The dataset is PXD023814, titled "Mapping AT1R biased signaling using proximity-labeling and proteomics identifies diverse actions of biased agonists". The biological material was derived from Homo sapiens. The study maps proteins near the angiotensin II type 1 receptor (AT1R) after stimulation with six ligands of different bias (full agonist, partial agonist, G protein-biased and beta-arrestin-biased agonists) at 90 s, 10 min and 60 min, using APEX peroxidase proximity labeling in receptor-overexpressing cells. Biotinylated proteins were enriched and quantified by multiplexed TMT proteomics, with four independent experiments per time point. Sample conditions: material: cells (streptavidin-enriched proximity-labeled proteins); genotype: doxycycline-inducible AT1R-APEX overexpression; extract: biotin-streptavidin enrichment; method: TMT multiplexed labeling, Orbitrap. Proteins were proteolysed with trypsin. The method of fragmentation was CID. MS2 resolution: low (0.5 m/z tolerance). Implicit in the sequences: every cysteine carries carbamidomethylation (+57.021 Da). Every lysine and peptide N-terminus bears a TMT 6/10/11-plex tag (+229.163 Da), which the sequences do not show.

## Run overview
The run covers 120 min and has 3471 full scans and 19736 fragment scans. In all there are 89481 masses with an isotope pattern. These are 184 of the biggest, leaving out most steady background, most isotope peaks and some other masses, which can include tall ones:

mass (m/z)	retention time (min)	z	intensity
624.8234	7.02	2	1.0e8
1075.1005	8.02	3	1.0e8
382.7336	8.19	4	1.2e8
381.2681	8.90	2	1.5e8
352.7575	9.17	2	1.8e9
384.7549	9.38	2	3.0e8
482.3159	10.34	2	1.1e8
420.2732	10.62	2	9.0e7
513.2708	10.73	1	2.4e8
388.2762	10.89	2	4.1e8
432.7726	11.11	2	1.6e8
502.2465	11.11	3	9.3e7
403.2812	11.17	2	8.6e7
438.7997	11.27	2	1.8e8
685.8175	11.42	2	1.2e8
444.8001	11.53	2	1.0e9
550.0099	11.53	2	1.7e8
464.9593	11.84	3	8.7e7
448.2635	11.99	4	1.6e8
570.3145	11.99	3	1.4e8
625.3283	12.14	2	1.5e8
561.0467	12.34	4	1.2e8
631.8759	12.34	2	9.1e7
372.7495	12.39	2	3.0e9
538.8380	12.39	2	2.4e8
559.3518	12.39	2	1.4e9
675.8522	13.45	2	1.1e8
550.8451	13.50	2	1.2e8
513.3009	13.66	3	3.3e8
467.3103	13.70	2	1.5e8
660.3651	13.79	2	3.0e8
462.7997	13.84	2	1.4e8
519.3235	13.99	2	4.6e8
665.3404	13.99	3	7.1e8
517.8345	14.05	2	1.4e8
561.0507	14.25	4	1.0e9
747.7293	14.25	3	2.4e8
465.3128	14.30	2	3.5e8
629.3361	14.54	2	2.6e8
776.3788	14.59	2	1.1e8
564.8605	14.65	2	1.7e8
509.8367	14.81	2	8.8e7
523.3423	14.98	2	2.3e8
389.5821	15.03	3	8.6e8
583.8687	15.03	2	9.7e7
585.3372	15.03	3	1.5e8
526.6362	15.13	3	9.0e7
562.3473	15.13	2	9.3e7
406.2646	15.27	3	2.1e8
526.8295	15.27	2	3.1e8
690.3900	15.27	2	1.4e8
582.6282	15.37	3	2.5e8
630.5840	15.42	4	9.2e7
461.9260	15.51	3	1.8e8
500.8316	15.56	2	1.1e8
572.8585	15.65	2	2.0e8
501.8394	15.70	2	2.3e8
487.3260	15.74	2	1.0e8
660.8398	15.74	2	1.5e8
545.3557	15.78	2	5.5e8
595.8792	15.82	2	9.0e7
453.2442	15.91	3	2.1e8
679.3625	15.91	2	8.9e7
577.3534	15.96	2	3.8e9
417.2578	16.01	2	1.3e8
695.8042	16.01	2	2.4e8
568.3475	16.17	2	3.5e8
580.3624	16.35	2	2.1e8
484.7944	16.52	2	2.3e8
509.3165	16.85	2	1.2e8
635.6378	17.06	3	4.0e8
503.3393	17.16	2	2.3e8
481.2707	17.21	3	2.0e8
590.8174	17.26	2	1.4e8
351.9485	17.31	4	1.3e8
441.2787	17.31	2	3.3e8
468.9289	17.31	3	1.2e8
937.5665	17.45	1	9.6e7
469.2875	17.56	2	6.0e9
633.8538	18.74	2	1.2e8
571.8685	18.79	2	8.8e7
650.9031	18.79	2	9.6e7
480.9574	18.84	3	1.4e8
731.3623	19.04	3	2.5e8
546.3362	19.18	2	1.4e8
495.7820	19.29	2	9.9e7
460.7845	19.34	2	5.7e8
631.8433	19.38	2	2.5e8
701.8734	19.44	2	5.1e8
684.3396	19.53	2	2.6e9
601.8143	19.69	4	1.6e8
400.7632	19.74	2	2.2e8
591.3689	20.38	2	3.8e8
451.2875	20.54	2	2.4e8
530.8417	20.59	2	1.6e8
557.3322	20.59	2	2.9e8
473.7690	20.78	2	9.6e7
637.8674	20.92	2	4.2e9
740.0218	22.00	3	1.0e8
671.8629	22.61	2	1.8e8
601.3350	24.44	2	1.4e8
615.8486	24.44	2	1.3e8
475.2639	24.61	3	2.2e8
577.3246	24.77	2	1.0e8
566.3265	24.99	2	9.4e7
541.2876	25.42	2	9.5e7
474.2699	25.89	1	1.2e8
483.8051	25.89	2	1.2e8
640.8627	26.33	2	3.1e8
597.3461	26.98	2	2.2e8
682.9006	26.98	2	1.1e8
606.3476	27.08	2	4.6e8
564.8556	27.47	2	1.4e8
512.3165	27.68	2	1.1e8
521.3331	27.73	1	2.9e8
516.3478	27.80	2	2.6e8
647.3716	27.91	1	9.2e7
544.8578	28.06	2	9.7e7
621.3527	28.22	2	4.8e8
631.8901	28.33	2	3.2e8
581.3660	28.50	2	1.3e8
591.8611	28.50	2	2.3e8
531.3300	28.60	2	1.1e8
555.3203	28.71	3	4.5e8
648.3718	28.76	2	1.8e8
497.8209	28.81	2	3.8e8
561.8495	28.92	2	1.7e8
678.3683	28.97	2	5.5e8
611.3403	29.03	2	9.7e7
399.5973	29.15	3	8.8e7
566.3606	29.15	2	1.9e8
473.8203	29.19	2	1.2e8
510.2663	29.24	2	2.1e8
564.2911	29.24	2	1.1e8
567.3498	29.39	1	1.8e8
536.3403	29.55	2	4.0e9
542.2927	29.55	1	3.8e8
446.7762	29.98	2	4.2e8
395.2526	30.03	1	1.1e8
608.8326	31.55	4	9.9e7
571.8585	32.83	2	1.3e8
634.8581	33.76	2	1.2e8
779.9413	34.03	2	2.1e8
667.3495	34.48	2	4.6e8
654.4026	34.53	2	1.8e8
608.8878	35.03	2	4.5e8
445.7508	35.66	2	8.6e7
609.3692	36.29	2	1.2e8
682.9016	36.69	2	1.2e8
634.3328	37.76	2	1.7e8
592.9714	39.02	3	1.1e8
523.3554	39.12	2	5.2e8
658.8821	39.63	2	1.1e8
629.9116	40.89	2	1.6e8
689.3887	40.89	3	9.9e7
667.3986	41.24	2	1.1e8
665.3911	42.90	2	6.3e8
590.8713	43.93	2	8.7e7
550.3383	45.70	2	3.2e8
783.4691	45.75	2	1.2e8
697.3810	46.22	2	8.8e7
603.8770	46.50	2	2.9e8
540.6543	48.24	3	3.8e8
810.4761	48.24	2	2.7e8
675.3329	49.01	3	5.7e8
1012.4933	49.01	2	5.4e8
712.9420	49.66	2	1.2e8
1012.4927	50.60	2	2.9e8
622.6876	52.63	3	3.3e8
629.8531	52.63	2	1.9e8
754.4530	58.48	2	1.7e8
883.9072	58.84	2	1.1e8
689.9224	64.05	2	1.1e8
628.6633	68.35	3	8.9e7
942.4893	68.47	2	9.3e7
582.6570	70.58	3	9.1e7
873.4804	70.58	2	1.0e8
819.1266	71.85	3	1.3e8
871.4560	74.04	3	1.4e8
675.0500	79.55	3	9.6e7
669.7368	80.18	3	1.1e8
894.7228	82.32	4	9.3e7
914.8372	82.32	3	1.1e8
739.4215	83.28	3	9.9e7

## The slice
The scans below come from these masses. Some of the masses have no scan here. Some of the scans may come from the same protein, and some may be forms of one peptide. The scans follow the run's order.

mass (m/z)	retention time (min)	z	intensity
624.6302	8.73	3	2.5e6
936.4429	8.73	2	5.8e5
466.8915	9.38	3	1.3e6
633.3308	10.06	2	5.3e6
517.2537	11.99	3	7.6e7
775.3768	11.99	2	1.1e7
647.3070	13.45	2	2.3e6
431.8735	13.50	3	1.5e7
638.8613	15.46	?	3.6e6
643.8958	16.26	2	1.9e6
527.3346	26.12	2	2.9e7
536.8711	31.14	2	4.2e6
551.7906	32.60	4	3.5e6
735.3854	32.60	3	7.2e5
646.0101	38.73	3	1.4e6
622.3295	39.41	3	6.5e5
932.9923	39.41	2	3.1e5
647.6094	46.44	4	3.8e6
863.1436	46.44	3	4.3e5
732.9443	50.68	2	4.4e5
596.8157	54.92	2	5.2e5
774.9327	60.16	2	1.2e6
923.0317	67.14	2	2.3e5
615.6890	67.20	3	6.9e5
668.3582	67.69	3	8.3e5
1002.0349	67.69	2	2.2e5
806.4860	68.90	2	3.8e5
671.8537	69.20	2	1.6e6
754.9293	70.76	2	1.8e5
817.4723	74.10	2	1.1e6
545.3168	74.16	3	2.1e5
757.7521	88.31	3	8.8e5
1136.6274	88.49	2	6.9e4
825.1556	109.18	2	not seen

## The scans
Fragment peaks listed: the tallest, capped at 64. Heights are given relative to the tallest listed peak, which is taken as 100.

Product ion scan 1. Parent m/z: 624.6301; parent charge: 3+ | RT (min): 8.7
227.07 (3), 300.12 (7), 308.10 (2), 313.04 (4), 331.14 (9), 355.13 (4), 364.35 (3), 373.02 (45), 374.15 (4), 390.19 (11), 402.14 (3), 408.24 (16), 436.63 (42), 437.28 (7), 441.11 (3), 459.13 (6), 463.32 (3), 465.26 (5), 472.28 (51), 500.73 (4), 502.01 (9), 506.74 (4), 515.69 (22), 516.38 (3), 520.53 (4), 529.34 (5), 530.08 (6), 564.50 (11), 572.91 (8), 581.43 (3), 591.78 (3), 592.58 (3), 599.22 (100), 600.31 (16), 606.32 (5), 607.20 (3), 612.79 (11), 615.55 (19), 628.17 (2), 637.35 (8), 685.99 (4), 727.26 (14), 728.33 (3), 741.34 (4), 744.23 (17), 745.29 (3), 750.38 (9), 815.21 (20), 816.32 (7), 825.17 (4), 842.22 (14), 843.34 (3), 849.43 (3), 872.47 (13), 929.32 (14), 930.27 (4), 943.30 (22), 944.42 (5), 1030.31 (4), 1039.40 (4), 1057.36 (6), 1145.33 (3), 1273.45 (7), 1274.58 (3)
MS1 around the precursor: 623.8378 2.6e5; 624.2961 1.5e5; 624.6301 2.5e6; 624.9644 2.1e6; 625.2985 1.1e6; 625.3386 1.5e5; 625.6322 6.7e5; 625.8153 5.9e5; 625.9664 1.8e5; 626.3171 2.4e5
Marked peaks: y5++ 300.12, y3 373.02, y3 iso1 374.15, b1 390.19, b5++ 408.24, b6++ 436.63, a2 459.13, y8++ 465.26, b7++ 472.28, y9++ 500.73, y4 502.01, b8++ 515.69, y10++ 529.34, y11++ or b9-H2O++ 564.50, b9++ 572.91, y5 599.22, y5 iso1 600.31, b10++ 637.35, y6 727.26, y6 iso1 728.33, b4 744.23, b4 iso1 745.29, b12++ 750.38, b5 815.21, b5 iso1 816.32, y7 842.22, y7 iso1 843.34, b14++ 849.43, b6 872.47, y8 929.32, y8 iso1 930.27, b7 943.30, b7 iso1 944.42, b8 1030.31, y10-H2O 1039.40, y10 1057.36, b9 1145.33, b10 1273.45, b10 iso1 1274.58
Ranked matches:
1. CPQEAGASDQPEPTR - 99%

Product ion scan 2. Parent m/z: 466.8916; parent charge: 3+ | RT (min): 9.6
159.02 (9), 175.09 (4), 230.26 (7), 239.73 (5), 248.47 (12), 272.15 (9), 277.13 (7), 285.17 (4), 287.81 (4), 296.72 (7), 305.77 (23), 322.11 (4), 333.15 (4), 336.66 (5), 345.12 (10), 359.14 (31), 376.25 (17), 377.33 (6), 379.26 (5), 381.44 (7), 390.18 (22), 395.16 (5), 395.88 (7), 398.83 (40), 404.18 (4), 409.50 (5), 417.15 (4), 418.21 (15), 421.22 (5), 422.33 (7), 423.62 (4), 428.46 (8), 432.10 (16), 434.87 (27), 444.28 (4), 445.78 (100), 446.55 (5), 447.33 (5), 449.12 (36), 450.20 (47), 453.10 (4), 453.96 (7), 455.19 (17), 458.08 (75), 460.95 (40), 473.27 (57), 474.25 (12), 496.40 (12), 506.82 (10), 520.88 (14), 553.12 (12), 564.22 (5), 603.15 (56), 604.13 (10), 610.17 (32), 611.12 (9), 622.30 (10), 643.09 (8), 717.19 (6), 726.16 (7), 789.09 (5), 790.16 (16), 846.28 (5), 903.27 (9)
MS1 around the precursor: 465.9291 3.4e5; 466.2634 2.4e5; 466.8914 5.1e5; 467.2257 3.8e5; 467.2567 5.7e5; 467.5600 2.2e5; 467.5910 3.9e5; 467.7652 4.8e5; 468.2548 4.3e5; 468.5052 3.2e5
Marked peaks: imm(W) 159.02, y1 175.09, y4++ 248.47, y2 272.15, y5++ 277.13, y6++ 305.77, b1 345.12, y3 359.14, y7++ 398.83, b5++ 423.62, p-H2O+++ 460.95, y4 496.40, b7++ 520.88, y5 553.12, b8++ 564.22, b3 603.15, b3 iso1 604.13, y6 610.17, y6 iso1 611.12, b5 846.28, b6 903.27
Ranked matches:
1. DEEWGGHSPR - 99%

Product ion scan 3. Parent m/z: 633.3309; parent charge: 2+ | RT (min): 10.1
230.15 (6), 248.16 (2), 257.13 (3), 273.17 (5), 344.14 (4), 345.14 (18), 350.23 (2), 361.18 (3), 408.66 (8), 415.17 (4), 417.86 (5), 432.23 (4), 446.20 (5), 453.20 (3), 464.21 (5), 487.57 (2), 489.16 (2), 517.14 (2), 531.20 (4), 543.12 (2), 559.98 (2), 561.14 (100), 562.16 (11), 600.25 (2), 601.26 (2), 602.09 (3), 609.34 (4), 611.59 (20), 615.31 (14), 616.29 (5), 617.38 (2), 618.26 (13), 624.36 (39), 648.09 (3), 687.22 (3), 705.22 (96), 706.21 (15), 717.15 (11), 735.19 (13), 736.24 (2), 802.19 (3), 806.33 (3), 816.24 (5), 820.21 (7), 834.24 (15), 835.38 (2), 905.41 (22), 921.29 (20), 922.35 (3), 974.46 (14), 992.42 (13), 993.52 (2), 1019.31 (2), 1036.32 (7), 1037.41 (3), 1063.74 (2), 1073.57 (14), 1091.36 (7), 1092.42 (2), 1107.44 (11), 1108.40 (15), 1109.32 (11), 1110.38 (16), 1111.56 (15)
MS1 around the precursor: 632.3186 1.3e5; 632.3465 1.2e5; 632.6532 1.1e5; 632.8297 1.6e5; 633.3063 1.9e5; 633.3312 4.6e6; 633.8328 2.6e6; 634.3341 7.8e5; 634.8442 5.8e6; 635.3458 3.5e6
Marked peaks: b1 345.14, y3 361.18, y4-NH3 415.17, y4 432.23, b2 446.20, y5 531.20, b3-H2O 543.12, b3 561.14, b3 iso1 562.16, y6-H2O 600.25, y6 618.26, p-H2O++ 624.36, b4 648.09, y7-H2O 687.22, y7 705.22, y7 iso1 706.21, b5-H2O 717.15, b5 735.19, b5 iso1 736.24, y8-H2O 802.19, a6 806.33, b6-H2O 816.24, y8 820.21, b6 834.24, b6 iso1 835.38, b7 905.41, y9 921.29, y9 iso1 922.35, b8-H2O 974.46, b8 992.42, b8 iso1 993.52, b9 1091.36, b9 iso1 1092.42
Ranked matches:
1. DTDSSVASVR - 99%

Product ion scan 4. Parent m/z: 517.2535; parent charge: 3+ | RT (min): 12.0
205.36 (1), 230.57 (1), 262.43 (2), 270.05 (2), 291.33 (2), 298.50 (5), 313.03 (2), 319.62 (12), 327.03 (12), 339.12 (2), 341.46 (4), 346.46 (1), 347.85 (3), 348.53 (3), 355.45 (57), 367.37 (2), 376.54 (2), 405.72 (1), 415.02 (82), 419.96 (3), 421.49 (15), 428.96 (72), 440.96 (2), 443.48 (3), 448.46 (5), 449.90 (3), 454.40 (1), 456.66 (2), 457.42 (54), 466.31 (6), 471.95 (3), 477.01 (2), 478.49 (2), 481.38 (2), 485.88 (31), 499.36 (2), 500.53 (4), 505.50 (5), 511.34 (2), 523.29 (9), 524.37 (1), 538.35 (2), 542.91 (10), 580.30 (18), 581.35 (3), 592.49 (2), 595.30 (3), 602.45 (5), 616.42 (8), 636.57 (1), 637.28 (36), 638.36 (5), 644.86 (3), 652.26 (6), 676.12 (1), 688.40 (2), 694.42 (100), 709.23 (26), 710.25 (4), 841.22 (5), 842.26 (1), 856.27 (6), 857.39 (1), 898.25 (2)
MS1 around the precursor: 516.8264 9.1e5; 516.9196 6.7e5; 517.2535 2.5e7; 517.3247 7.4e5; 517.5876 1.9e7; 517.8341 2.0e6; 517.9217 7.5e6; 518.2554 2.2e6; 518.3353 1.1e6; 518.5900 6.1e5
Marked peaks: y7++ 319.62, b6++ 327.03, y8++ 347.85, b7++ 355.45, b1 367.37, y9++ 421.49, b8++ 428.96, y10++ 449.90, b9++ 457.42, y4 466.31, b10++ 485.88, y5 523.29, y5 iso1 524.37, b4 538.35, b12++ 542.91, y6 580.30, y6 iso1 581.35, b5 595.30, b13++ 616.42, y7 637.28, y7 iso1 638.36, b14++ 644.86, b6 652.26, b15++ 688.40, y8 694.42, b7 709.23, b7 iso1 710.25, b8 856.27, b8 iso1 857.39
Ranked matches:
1. HGGGGGGFGGGGFGSR - 99%

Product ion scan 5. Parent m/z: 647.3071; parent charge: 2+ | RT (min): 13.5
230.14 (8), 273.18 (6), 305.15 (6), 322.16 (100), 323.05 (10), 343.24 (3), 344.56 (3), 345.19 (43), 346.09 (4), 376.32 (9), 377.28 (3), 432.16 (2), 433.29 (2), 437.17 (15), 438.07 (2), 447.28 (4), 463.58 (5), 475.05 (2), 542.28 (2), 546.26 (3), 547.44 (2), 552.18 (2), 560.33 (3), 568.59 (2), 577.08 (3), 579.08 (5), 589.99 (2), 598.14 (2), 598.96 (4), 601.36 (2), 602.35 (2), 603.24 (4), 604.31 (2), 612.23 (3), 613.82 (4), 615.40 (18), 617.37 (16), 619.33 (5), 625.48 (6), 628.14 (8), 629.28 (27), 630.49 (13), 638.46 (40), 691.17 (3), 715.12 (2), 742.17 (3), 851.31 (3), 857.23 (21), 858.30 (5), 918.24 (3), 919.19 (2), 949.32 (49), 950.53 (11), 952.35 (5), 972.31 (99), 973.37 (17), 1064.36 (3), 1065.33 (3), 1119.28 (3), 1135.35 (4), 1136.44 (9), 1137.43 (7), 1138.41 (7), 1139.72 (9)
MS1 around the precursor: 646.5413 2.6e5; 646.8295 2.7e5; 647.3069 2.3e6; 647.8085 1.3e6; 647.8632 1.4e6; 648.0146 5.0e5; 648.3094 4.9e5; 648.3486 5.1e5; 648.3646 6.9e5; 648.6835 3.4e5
Marked peaks: y2-NH3 305.15, y2 322.16, b1 345.19, y3 437.17, y3 iso1 438.07, y4 552.18, p-H2O++ 638.46, b5 857.23, b5 iso1 858.30, y7 949.32, b6 972.31, b6 iso1 973.37
Ranked matches:
1. DPHYDDFR - 98%

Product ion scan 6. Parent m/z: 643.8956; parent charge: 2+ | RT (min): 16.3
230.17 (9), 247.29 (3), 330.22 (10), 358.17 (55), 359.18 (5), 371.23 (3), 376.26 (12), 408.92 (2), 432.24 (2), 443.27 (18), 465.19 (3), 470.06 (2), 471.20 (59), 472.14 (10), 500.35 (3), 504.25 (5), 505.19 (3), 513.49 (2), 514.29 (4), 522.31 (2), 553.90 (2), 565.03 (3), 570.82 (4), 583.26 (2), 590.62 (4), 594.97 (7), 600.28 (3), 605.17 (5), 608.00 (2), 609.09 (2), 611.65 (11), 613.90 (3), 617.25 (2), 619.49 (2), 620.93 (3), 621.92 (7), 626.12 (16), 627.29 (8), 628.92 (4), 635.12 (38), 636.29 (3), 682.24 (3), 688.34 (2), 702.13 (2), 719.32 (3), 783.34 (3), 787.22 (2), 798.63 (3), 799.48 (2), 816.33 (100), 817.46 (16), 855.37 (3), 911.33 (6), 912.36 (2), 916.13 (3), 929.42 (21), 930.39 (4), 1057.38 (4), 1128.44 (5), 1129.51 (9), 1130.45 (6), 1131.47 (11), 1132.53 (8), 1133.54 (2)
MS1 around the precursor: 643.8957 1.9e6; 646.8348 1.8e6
Marked peaks: a1 330.22, b1 or y1-H2O 358.17, y1 376.26, a2 443.27, y6++ 465.19, b2 471.20, b2 iso1 472.14, y2 504.25, y3 605.17, p-H2O++ 635.12, b4 682.24, y4 719.32, b5 783.34, y5 816.33, y5 iso1 817.46, b6 911.33, y6 929.42, y6 iso1 930.39
Ranked matches:
1. QIPNTQK - 99%

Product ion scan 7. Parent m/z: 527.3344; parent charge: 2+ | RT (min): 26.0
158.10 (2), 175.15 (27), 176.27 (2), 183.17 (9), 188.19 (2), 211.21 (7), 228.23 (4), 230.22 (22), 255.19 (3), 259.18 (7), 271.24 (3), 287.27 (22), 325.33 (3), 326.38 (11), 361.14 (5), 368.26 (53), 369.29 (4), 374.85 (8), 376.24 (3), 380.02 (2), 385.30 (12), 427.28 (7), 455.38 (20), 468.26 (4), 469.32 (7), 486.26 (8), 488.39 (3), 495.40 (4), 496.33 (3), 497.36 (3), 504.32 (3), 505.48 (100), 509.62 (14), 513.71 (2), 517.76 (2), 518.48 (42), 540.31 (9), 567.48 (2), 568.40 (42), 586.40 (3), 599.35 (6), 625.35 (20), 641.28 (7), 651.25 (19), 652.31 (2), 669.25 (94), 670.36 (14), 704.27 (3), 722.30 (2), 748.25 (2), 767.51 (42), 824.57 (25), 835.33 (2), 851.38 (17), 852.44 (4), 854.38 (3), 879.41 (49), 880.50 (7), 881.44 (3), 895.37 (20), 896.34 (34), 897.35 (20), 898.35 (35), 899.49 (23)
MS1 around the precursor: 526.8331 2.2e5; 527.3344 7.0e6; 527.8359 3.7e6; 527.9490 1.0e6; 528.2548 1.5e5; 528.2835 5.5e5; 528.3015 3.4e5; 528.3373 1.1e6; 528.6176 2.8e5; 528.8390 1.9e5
Marked peaks: y1-NH3 158.10, y1 175.15, a1 259.18, y2-NH3 271.24, b1 287.27, y3-NH3 368.26, y3-NH3 iso1 369.29, y3 385.30, a3 427.28, b3 455.38, y4-H2O 468.26, y4-NH3 469.32, y4 486.26, p-H2O++ 518.48, b4 568.40, y5 599.35, y7 767.51
Ranked matches:
1. GPALTPIR - 99%

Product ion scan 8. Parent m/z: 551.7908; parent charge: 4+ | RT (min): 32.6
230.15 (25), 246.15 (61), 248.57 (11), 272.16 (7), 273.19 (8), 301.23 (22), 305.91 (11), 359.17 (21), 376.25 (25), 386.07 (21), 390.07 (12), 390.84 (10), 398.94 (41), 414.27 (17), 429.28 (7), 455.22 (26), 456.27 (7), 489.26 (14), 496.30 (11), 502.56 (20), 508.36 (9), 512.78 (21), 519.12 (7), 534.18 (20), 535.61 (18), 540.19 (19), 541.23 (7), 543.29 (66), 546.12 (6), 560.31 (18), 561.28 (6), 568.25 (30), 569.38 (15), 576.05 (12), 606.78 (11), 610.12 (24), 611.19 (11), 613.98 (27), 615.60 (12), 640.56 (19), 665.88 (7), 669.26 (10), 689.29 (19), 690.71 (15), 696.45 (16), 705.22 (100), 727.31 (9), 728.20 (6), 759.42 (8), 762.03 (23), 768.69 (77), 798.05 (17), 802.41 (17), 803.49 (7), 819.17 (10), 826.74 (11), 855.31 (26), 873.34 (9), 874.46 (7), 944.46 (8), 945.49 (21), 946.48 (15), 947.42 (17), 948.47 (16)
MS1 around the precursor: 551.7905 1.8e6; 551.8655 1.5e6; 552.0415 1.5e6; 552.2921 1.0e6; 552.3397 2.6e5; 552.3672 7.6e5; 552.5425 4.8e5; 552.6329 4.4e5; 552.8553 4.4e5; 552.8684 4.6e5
Compared with scan 2, the neutral mass is about 805.48 Da heavier. The peaks in common include that scan's y2, y3, y4, y6 and y7++. Shifted by that mass, divided by the ion's charge: scan 2's b5++ to 826.74 (b13++ here).
Marked peaks: y2 272.16, y3 359.17, y7++ 398.94, b3 455.22, b3 iso1 456.27, y4 496.30, b4 568.25, b4 iso1 569.38, b9++ 576.05, y6 610.12, y6 iso1 611.19, b10++ 640.56, b5 669.26, b11++ 705.22, y13++ 768.69, b12++ 798.05, y14++ 819.17, b13++ 826.74
Ranked matches:
1. GPALTPIRDEEWGGHSPR - 99%

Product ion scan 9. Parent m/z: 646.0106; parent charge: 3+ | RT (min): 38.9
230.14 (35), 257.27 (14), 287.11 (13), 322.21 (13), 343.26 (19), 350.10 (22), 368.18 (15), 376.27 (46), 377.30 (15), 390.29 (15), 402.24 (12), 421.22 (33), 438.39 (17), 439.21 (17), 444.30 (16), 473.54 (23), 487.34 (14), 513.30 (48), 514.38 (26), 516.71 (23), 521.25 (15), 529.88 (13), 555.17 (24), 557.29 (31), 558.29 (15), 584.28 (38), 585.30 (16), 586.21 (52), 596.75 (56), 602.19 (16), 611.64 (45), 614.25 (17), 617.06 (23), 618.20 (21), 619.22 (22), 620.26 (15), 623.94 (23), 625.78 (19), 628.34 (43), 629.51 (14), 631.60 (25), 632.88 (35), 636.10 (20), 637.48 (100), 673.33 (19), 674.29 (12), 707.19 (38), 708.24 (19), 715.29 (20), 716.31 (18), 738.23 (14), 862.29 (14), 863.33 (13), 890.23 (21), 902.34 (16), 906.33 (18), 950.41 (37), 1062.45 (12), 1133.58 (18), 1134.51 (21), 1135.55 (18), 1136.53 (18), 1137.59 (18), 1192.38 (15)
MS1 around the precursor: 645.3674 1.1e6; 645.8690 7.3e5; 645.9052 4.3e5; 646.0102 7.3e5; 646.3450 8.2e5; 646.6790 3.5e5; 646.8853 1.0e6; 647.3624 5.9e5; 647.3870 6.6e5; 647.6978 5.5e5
Marked peaks: y2++ 257.27, y1 376.27, y1 iso1 377.30, b6++ 438.39, y2 513.30, b2 521.25, y3 584.28, y3 iso1 585.30, b9++ 611.64, b3-NH3 619.22, b3 636.10, b4 707.19, y4 715.29, y5 862.29
Ranked matches:
1. YQDAPAAQFMAHK - 99%

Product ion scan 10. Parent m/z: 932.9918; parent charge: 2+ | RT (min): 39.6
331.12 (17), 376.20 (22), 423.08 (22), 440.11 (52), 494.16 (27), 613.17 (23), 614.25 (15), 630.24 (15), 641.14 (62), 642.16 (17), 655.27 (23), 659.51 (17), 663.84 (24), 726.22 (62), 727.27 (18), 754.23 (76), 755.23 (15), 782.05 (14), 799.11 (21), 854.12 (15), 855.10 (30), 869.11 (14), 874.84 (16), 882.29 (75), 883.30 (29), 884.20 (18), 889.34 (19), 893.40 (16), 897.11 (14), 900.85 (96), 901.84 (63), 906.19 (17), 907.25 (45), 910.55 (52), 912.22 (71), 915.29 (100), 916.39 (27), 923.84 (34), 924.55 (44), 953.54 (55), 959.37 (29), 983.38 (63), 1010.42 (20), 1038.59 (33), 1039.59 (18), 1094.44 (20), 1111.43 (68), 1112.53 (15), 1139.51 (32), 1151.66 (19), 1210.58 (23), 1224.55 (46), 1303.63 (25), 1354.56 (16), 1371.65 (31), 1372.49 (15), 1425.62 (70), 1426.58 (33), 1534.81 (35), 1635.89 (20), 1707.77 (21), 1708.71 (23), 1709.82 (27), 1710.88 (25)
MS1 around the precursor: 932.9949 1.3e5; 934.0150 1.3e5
Marked peaks: b1 331.12, y4-NH3 423.08, y4 440.11, b2 494.16, a3 613.17, b3 641.14, b3 iso1 642.16, y7 655.27, y8 726.22, y8 iso1 727.27, b4 754.23, b4 iso1 755.23, y9 855.10, b5 882.29, b5 iso1 883.30, y10 912.22, p-H2O++ 923.84, b6 953.54, y11 983.38, b7 1010.42, y12-NH3 1094.44, y12 1111.43, y12 iso1 1112.53, b8 1139.51, b9 1210.58, y13 1224.55, b11 1354.56, y14 1371.65, y14 iso1 1372.49, b12 1425.62, b12 iso1 1426.58, y15 1534.81
Ranked matches:
1. TYFLQAGEASGAPPAR - 99%

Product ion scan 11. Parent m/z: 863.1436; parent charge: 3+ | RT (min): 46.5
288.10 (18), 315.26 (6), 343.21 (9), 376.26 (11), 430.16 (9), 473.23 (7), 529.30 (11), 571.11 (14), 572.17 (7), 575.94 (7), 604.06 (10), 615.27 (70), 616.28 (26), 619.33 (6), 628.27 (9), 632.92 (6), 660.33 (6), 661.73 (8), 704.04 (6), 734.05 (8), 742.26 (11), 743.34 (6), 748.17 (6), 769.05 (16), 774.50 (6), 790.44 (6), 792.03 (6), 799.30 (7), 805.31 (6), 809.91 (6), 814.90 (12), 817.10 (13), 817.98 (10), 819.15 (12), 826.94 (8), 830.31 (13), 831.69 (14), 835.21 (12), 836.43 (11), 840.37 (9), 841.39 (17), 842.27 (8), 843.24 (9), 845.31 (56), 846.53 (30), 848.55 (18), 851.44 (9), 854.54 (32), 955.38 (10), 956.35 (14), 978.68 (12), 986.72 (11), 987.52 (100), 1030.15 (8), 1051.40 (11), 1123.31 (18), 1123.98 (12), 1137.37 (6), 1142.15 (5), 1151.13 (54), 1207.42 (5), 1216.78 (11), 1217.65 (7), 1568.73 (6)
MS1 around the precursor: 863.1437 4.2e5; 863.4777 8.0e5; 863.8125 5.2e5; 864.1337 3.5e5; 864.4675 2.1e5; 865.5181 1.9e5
Marked peaks: y2 288.10, a1 315.26, b1 343.21, b2 430.16, b3 529.30, y10++ 604.06, y5 615.27, y5 iso1 616.28, b4 628.27, b5 742.26, b5 iso1 743.34, b12++ 769.05, y7-H2O 799.30, y14++ or y7 817.10, b6 841.39, b6 iso1 842.27, b7 955.38, b16++ 987.52, y18++ 1030.15, y9 1051.40, y20++ 1123.31, y10 1207.42
Ranked matches:
1. ISVVNVNPTNIRPHSDTPEIR - 99%

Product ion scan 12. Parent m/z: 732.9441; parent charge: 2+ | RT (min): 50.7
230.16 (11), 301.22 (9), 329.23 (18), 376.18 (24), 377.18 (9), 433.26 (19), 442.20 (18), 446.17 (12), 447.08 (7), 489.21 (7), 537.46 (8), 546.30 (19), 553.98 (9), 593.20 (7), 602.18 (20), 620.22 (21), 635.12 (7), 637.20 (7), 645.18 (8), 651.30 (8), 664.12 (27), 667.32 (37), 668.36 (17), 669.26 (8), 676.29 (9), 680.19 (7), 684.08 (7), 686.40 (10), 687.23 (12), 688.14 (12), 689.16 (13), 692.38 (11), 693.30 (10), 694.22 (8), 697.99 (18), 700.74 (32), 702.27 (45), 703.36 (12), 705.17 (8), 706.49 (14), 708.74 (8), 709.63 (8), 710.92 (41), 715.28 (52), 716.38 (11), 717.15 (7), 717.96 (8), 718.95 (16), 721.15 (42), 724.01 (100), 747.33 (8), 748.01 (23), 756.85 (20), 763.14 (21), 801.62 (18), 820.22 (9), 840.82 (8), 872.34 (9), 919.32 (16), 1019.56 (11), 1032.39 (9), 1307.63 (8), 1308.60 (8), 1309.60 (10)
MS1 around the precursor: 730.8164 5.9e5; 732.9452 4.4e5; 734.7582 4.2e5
Marked peaks: y1 376.18, y2 433.26, b2 446.17, y3 546.30, b3 593.20, y4 645.18, b4 664.12, y5 702.27, y5 iso1 703.36, p-H2O++ 724.01, b5 763.14, y6 801.62, b6 820.22, y7 872.34, b7 919.32, y8 1019.56, b8 1032.39
Ranked matches:
1. SEFAVGVIGK - 99%

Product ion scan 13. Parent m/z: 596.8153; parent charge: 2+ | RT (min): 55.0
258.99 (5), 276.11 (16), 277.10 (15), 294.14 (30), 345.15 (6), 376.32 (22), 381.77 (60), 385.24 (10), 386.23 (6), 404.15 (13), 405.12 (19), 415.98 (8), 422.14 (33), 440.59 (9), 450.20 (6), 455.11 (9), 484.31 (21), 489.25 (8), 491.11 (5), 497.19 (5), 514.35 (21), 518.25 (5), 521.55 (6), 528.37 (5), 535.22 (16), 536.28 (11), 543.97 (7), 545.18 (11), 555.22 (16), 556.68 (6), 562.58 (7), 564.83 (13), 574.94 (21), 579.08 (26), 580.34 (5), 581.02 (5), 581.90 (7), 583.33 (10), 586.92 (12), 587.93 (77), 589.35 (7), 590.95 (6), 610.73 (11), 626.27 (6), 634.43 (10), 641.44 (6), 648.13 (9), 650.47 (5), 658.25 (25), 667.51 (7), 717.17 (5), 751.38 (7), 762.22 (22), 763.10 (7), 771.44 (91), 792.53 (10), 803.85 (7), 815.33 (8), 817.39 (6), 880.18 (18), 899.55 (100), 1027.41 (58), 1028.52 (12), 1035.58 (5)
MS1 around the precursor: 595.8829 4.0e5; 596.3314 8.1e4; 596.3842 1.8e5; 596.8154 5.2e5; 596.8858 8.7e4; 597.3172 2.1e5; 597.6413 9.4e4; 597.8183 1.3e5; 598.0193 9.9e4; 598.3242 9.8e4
Marked peaks: y2-H2O 276.11, y2 294.14, y3-H2O 404.15, y3-NH3 405.12, y3 422.14, y4-NH3 518.25, y4 535.22, b2 545.18, p-H2O++ 587.93, y5 648.13, b3 658.25, b4 771.44, b5 899.55, b6 1027.41, b6 iso1 1028.52
Ranked matches:
1. WELLQQM(ox) - 99%

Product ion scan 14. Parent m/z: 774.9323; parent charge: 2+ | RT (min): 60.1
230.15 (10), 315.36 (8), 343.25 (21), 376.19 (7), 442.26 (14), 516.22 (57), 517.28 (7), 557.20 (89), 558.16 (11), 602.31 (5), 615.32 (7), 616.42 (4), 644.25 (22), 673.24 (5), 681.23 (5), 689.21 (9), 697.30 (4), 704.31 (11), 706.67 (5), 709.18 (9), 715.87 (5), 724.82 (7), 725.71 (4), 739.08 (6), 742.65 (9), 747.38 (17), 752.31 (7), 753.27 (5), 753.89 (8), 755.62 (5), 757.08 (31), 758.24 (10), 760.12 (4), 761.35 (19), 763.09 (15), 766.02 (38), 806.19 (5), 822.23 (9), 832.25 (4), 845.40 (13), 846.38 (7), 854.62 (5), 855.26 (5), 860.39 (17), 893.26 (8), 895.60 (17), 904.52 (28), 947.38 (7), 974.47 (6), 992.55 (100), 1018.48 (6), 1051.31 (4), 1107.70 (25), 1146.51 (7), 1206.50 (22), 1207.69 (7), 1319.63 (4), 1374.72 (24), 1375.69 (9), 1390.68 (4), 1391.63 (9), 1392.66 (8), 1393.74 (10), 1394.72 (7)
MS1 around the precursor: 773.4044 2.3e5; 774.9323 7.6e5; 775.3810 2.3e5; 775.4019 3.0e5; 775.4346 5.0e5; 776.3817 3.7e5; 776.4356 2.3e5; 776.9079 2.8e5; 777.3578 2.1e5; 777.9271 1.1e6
Marked peaks: a1 315.36, b1 343.25, b2 442.26, b3 557.20, b3 iso1 558.16, y5 602.31, y6 689.21, b4 704.31, b5 761.35, p-H2O++ 766.02, y8 845.40, y8 iso1 846.38, b6 860.39, b7 947.38, y9-H2O 974.47, y9 992.55, b8 1018.48, y10 1107.70, b9 1146.51, y11 1206.50, y11 iso1 1207.69, b11 1374.72, b11 iso1 1375.69
Ranked matches:
1. LVDFGVSAQLDR - 99%

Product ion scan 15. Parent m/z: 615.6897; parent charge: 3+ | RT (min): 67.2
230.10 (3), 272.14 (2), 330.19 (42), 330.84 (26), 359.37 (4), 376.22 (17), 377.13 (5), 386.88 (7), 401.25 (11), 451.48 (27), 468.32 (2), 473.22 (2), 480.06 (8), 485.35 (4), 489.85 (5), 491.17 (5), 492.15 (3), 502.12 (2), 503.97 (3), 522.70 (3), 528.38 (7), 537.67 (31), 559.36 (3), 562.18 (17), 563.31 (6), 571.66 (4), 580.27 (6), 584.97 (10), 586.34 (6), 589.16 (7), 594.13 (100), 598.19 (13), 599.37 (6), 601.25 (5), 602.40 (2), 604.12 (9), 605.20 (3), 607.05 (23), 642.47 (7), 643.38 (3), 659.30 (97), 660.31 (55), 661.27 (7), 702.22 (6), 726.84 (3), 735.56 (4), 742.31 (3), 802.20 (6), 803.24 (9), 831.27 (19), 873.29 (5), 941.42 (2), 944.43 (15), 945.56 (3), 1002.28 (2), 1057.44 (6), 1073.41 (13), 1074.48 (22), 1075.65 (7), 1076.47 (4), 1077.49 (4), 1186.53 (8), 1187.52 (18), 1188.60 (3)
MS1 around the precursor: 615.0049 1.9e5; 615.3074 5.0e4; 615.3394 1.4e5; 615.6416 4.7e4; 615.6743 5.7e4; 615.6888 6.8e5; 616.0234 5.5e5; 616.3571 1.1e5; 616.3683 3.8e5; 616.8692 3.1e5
Marked peaks: y3++ 330.19, y1 376.22, y1 iso1 377.13, b7++ 451.48, b3 485.35, b9++ 537.67, y2 562.18, y2 iso1 563.31, b10-H2O++ 584.97, b4 586.34, b10++ 594.13, y3 659.30, y3 iso1 660.31, y6 944.43, y6 iso1 945.56, b9 1073.41, b10 1186.53
Ranked matches:
1. LAATSEVGDLPWK - 99%

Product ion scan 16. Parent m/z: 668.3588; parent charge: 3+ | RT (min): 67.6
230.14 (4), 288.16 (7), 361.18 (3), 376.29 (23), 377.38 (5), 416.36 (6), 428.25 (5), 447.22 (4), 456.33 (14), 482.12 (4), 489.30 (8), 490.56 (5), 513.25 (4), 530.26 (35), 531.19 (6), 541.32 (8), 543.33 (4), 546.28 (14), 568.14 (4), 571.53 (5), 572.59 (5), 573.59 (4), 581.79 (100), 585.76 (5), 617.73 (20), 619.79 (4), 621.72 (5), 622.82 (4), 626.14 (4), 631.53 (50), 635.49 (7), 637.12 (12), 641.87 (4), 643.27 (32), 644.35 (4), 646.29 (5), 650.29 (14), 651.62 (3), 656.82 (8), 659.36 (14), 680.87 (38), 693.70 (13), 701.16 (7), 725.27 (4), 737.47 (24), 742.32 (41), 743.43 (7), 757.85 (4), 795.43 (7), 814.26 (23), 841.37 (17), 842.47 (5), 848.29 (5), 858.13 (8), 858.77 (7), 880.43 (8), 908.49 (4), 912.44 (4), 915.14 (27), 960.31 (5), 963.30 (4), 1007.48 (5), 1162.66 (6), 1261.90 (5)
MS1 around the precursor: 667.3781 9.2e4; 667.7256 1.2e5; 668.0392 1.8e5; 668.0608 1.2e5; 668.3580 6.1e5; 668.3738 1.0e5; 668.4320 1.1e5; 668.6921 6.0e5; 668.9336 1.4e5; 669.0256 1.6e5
Marked peaks: y2 288.16, b1 361.18, y3 416.36, y4-NH3 513.25, y4 530.26, y4 iso1 531.19, b7++ 546.28, b8++ 581.79, b9++ 631.53, y5 643.27, y5 iso1 644.35, b10++ 680.87, b4 701.16, b11++ 737.47, y6 742.32, y6 iso1 743.43, y7 841.37, y7 iso1 842.47, b5 848.29, y8 912.44, b14++ 915.14, b6 963.30
Ranked matches:
1. MPDQFDQAVVLNQLR - 99%

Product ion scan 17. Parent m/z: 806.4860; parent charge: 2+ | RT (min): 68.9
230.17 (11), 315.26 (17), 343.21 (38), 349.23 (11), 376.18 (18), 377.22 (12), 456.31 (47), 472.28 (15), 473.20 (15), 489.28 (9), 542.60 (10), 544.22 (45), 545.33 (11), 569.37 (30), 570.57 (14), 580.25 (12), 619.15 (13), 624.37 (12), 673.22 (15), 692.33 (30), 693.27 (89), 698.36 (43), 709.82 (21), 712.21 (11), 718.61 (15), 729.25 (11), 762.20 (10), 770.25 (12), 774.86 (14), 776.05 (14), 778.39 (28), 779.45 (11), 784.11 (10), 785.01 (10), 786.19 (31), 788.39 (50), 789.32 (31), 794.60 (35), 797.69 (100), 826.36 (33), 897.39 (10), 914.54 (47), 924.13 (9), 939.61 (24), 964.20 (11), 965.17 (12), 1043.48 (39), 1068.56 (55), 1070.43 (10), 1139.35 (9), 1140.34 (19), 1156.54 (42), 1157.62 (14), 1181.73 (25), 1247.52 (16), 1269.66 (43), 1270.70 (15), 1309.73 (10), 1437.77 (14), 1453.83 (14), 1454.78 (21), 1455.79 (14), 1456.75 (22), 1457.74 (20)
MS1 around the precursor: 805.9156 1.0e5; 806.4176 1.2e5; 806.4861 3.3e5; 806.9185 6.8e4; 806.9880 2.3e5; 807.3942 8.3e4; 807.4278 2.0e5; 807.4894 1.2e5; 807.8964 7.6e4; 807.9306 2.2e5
Marked peaks: a1 315.26, b1 343.21, b2 456.31, y4 544.22, y4 iso1 545.33, b3 569.37, y5 673.22, b4 698.36, y6 786.19, p-H2O++ 797.69, b5 826.36, y7-NH3 897.39, y7 914.54, b6 939.61, y8 1043.48, b7 1068.56, y9 1156.54, y9 iso1 1157.62, b8 1181.73, y10 1269.66, y10 iso1 1270.70, b9 1309.73, b10 1437.77
Ranked matches:
1. LLLEQLEIQQR - 99%

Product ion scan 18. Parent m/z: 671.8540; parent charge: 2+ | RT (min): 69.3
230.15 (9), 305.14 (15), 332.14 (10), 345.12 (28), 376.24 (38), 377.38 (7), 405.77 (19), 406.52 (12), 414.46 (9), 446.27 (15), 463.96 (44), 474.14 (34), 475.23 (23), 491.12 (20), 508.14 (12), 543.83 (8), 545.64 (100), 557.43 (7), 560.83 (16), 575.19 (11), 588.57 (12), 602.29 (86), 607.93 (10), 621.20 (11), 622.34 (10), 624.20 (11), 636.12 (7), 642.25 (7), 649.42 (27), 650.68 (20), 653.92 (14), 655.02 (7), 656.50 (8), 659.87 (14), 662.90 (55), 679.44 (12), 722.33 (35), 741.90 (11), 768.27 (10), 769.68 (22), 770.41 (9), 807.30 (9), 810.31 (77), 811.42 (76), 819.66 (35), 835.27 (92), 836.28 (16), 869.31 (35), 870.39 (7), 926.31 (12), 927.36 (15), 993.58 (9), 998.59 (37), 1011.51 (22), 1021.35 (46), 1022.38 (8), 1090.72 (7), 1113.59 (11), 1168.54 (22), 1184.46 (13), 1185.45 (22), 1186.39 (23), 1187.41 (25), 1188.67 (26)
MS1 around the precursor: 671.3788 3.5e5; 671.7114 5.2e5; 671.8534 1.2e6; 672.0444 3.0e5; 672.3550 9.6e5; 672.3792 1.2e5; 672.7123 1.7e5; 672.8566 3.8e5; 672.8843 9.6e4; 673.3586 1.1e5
Marked peaks: y2-NH3 305.14, b1 345.12, a2 446.27, b2 474.14, y3 508.14, b3-H2O 557.43, b3 575.19, y4 621.20, p-H2O++ 662.90, b4 722.33, y5 768.27, b5 835.27, b5 iso1 836.28, y6 869.31, y6 iso1 870.39, y7 998.59, b6 1021.35, b6 iso1 1022.38, b7 1168.54
Ranked matches:
1. DETFLWFR - 99%

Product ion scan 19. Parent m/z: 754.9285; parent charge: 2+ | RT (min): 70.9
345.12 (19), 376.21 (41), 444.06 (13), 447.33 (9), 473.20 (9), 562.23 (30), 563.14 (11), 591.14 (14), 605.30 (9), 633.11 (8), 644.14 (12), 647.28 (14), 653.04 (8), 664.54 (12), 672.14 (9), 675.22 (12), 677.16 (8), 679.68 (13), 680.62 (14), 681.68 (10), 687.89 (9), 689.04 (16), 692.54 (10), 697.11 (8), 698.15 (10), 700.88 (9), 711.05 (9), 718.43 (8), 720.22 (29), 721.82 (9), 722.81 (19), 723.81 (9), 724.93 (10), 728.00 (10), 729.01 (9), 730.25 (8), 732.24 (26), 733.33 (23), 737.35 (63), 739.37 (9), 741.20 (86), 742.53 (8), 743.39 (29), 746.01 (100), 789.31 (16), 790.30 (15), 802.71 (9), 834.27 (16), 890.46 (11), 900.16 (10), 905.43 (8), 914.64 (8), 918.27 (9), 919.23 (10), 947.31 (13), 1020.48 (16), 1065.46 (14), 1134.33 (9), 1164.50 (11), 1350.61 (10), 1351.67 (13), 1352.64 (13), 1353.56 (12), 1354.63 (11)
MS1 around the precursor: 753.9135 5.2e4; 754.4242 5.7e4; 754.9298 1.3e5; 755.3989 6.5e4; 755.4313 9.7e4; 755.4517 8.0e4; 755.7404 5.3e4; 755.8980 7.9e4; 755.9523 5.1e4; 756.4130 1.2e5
Marked peaks: b1 345.12, y1 376.21, b2 444.06, y2 562.23, b3 591.14, y3 675.22, b4 720.22, p-H2O++ 746.01, y4 789.31, b5 834.27, y5 918.27, b6 947.31, y6 1065.46, y7 1164.50
Ranked matches:
1. DVFENLWK - 99%

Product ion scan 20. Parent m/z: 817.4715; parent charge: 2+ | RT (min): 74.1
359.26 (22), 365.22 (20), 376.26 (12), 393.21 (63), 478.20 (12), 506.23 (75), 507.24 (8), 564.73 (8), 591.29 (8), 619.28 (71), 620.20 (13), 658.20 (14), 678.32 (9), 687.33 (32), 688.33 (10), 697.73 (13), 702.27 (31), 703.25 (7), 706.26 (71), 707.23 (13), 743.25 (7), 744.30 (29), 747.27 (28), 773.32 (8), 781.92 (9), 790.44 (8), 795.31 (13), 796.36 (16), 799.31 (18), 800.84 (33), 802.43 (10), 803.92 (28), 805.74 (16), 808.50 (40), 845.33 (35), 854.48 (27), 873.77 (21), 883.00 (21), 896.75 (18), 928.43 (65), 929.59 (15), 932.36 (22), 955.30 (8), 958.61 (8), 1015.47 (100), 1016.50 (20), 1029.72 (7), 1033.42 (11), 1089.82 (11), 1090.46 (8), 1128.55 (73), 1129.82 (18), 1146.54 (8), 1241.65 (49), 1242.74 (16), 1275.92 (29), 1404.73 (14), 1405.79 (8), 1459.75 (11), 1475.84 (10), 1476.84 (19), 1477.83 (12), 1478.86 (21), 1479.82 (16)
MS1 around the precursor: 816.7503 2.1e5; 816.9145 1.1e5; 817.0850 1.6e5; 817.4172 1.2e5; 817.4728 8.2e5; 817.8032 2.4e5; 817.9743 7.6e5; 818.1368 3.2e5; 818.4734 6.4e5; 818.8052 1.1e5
Marked peaks: y3 359.26, a1 365.22, b1 393.21, a2 478.20, b2 506.23, b2 iso1 507.24, y10++ 564.73, a3 591.29, b3 619.28, b3 iso1 620.20, a4 678.32, y6 702.27, y6 iso1 703.25, b4 706.26, b4 iso1 707.23, p-H2O++ 808.50, y8 928.43, y8 iso1 929.59, b6 932.36, y9 1015.47, y9 iso1 1016.50, b7 1033.42, y10 1128.55, b8 1146.54, y11 1241.65, y11 iso1 1242.74, b11 1459.75
Ranked matches:
1. YLLSPETIEALR - 99%

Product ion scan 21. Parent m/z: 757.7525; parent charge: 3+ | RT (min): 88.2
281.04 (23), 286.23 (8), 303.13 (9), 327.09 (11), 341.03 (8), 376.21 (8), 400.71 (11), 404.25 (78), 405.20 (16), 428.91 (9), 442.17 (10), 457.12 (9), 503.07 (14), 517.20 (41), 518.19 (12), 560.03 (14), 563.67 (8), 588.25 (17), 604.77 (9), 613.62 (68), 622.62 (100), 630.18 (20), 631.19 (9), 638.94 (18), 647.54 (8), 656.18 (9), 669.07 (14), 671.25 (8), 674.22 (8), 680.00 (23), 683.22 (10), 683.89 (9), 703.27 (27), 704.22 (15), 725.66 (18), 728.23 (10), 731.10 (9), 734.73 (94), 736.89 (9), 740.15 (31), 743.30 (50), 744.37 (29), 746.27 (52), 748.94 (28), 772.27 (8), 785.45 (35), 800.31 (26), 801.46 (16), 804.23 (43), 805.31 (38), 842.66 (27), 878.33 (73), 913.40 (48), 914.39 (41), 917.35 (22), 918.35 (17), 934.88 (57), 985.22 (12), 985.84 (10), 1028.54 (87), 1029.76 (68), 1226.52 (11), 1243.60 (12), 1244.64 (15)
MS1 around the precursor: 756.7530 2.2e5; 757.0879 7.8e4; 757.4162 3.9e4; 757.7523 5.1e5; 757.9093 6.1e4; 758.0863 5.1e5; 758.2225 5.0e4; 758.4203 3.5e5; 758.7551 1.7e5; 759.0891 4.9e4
Marked peaks: y2 303.13, y3 404.25, y3 iso1 405.20, y4 or b3 517.20, b9++ 563.67, y5 588.25, b10-H2O++ 604.77, b10++ 613.62, y11++ 622.62, b4 630.18, b4 iso1 631.19, y12++ 680.00, y6 703.27, y6 iso1 704.22, b12++ 734.73, b5 743.30, b5 iso1 744.37, b6 800.31, b6 iso1 801.46, y7 804.23, b14++ 842.66, y16++ or b15++ 878.33, b7 913.40, y8 917.35, b16++ 934.88, b17++ 985.22, b8 1028.54, b10 1226.52, y11 1243.60
Ranked matches:
1. SAELLGLDPTQLTDALTQR - 99%

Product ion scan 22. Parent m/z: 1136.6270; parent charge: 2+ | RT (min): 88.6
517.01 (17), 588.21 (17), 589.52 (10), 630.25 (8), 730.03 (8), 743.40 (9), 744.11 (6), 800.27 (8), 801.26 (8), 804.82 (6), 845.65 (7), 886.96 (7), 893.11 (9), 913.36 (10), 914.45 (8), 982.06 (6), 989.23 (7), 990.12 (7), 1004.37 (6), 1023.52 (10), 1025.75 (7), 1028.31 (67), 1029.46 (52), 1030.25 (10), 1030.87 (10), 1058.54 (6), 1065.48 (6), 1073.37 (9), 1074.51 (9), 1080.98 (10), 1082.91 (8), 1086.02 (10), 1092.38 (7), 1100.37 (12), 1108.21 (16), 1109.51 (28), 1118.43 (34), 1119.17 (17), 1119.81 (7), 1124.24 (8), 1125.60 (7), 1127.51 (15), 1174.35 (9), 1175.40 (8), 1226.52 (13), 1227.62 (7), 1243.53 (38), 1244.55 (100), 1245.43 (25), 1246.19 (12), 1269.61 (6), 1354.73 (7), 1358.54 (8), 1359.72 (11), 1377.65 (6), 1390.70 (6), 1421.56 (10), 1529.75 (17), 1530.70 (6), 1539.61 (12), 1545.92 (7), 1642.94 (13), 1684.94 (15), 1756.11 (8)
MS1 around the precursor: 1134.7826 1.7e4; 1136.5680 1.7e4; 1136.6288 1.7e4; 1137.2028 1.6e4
Marked peaks: y4 or b3 517.01, y5 588.21, b4 630.25, b5 743.40, b6 800.27, b7 913.36, b8 1028.31, b8 iso1 1029.46, b9 1125.60, p-H2O++ 1127.51, b10 1226.52, y11 1244.55, y11 iso1 1245.43, y12 1359.72, y14 1529.75, y14 iso1 1530.70, y15 1642.94, b14 1684.94
Ranked matches:
1. SAELLGLDPTQ(deam)LTDALTQR - 35%
2. SAELLGLDPTQLTDALTQR selected as M+1 - 30%
3. SAELLGLDPTQLTDALTQ(deam)R - 25%
Either deamidation, or the instrument picked a heavier isotope.

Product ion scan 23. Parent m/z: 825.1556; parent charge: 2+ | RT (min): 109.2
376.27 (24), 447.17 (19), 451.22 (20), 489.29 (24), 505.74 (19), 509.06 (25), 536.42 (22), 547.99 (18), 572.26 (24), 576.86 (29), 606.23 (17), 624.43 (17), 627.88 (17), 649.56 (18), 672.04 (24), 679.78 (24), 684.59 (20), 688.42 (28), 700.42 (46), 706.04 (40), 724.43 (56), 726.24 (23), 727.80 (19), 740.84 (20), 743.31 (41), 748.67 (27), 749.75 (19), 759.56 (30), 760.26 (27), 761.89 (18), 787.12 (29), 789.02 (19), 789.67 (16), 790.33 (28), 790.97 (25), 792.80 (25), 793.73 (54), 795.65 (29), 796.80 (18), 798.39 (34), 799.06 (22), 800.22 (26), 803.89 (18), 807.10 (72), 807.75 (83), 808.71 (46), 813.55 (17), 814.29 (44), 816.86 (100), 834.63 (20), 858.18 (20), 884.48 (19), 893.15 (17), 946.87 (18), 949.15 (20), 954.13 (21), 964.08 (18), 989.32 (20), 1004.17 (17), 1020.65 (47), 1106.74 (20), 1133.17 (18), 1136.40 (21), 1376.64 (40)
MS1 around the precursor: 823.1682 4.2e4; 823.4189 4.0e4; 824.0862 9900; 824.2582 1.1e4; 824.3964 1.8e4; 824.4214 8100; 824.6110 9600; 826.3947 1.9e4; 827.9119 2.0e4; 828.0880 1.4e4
Marked peaks: nothing assigned
Ranked matches: none found

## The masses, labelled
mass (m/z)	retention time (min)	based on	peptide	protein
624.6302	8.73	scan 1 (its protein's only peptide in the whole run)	CPQEAGASDQPEPTR	AKAP5 (rests on one peptide)
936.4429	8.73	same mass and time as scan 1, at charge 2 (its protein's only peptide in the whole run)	CPQEAGASDQPEPTR	AKAP5 (rests on one peptide)
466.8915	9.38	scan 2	DEEWGGHSPR	LSR
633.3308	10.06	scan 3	DTDSSVASVR	a variant or close relative of LSR
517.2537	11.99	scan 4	HGGGGGGFGGGGFGSR	KRT2 (or a close relative), a contaminant
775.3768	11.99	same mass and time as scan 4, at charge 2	HGGGGGGFGGGGFGSR	KRT2 (or a close relative), a contaminant
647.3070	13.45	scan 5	DPHYDDFR	LSR
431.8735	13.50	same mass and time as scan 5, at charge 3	DPHYDDFR	LSR
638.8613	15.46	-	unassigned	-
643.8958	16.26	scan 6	QIPNTQK	KIAA1671
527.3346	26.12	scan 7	GPALTPIR	LSR
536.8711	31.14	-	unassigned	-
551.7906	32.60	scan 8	GPALTPIRDEEWGGHSPR	LSR
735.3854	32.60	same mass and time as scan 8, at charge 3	GPALTPIRDEEWGGHSPR	LSR
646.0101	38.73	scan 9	YQDAPAAQFMAHK	KEAP1
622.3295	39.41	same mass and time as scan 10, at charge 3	TYFLQAGEASGAPPAR	KIAA1671
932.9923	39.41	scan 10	TYFLQAGEASGAPPAR	KIAA1671
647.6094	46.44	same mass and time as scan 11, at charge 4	ISVVNVNPTNIRPHSDTPEIR	TNIK
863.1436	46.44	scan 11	ISVVNVNPTNIRPHSDTPEIR	TNIK
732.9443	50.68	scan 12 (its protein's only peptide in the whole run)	SEFAVGVIGK	KLHL15 (rests on one peptide)
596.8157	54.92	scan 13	WELLQQM(ox)	KRT2 (or a close relative), a contaminant
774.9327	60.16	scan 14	LVDFGVSAQLDR	TNIK (or a close relative)
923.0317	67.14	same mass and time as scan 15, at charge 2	LAATSEVGDLPWK	MYO10
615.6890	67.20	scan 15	LAATSEVGDLPWK	MYO10
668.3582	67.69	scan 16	MPDQFDQAVVLNQLR	MYO10
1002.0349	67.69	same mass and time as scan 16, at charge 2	MPDQFDQAVVLNQLR	MYO10
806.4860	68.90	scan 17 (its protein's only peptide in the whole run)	LLLEQLEIQQR	CEP89 (rests on one peptide)
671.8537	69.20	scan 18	DETFLWFR	MYO10
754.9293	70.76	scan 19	DVFENLWK	KNTC1
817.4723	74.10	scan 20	YLLSPETIEALR	PDE9A
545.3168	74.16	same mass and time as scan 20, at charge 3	YLLSPETIEALR	PDE9A
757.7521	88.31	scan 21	SAELLGLDPTQLTDALTQR	MYO10
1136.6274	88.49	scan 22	SAELLGLDPTQ(deam)LTDALTQR (uncertain)	MYO10
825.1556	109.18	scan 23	unassigned	-

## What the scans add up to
- Scans 2, 3, 5, 7 and 8: 5 peptides of Lipolysis-stimulated lipoprotein receptor (LSR, Q86X29) or of its close relatives.
- Scans 4 and 13: 2 peptides of Keratin, type II cytoskeletal 2 epidermal (KRT2, P35908), a common contaminant. These scans cover residues 46-61 and 210-216 of its 639 residues.
- Scans 6 and 10: 2 peptides of Uncharacterized protein KIAA1671 (KIAA1671, Q9BY89). These scans cover residues 31-46 and 1033-1039 of its 1806 residues.
- Scans 11 and 14: 2 peptides of TRAF2 and NCK-interacting protein kinase (TNIK, Q9UKE5). These scans cover residues 169-180 and 1020-1040 of its 1360 residues. 1 of the peptides could also come from a close relative.
- Scans 15, 16, 18, 21 and 22: 4 peptides of Unconventional myosin-X (MYO10, Q9HD67). These scans cover residues 358-376, 644-658, 1201-1208 and 1771-1783 of its 2058 residues.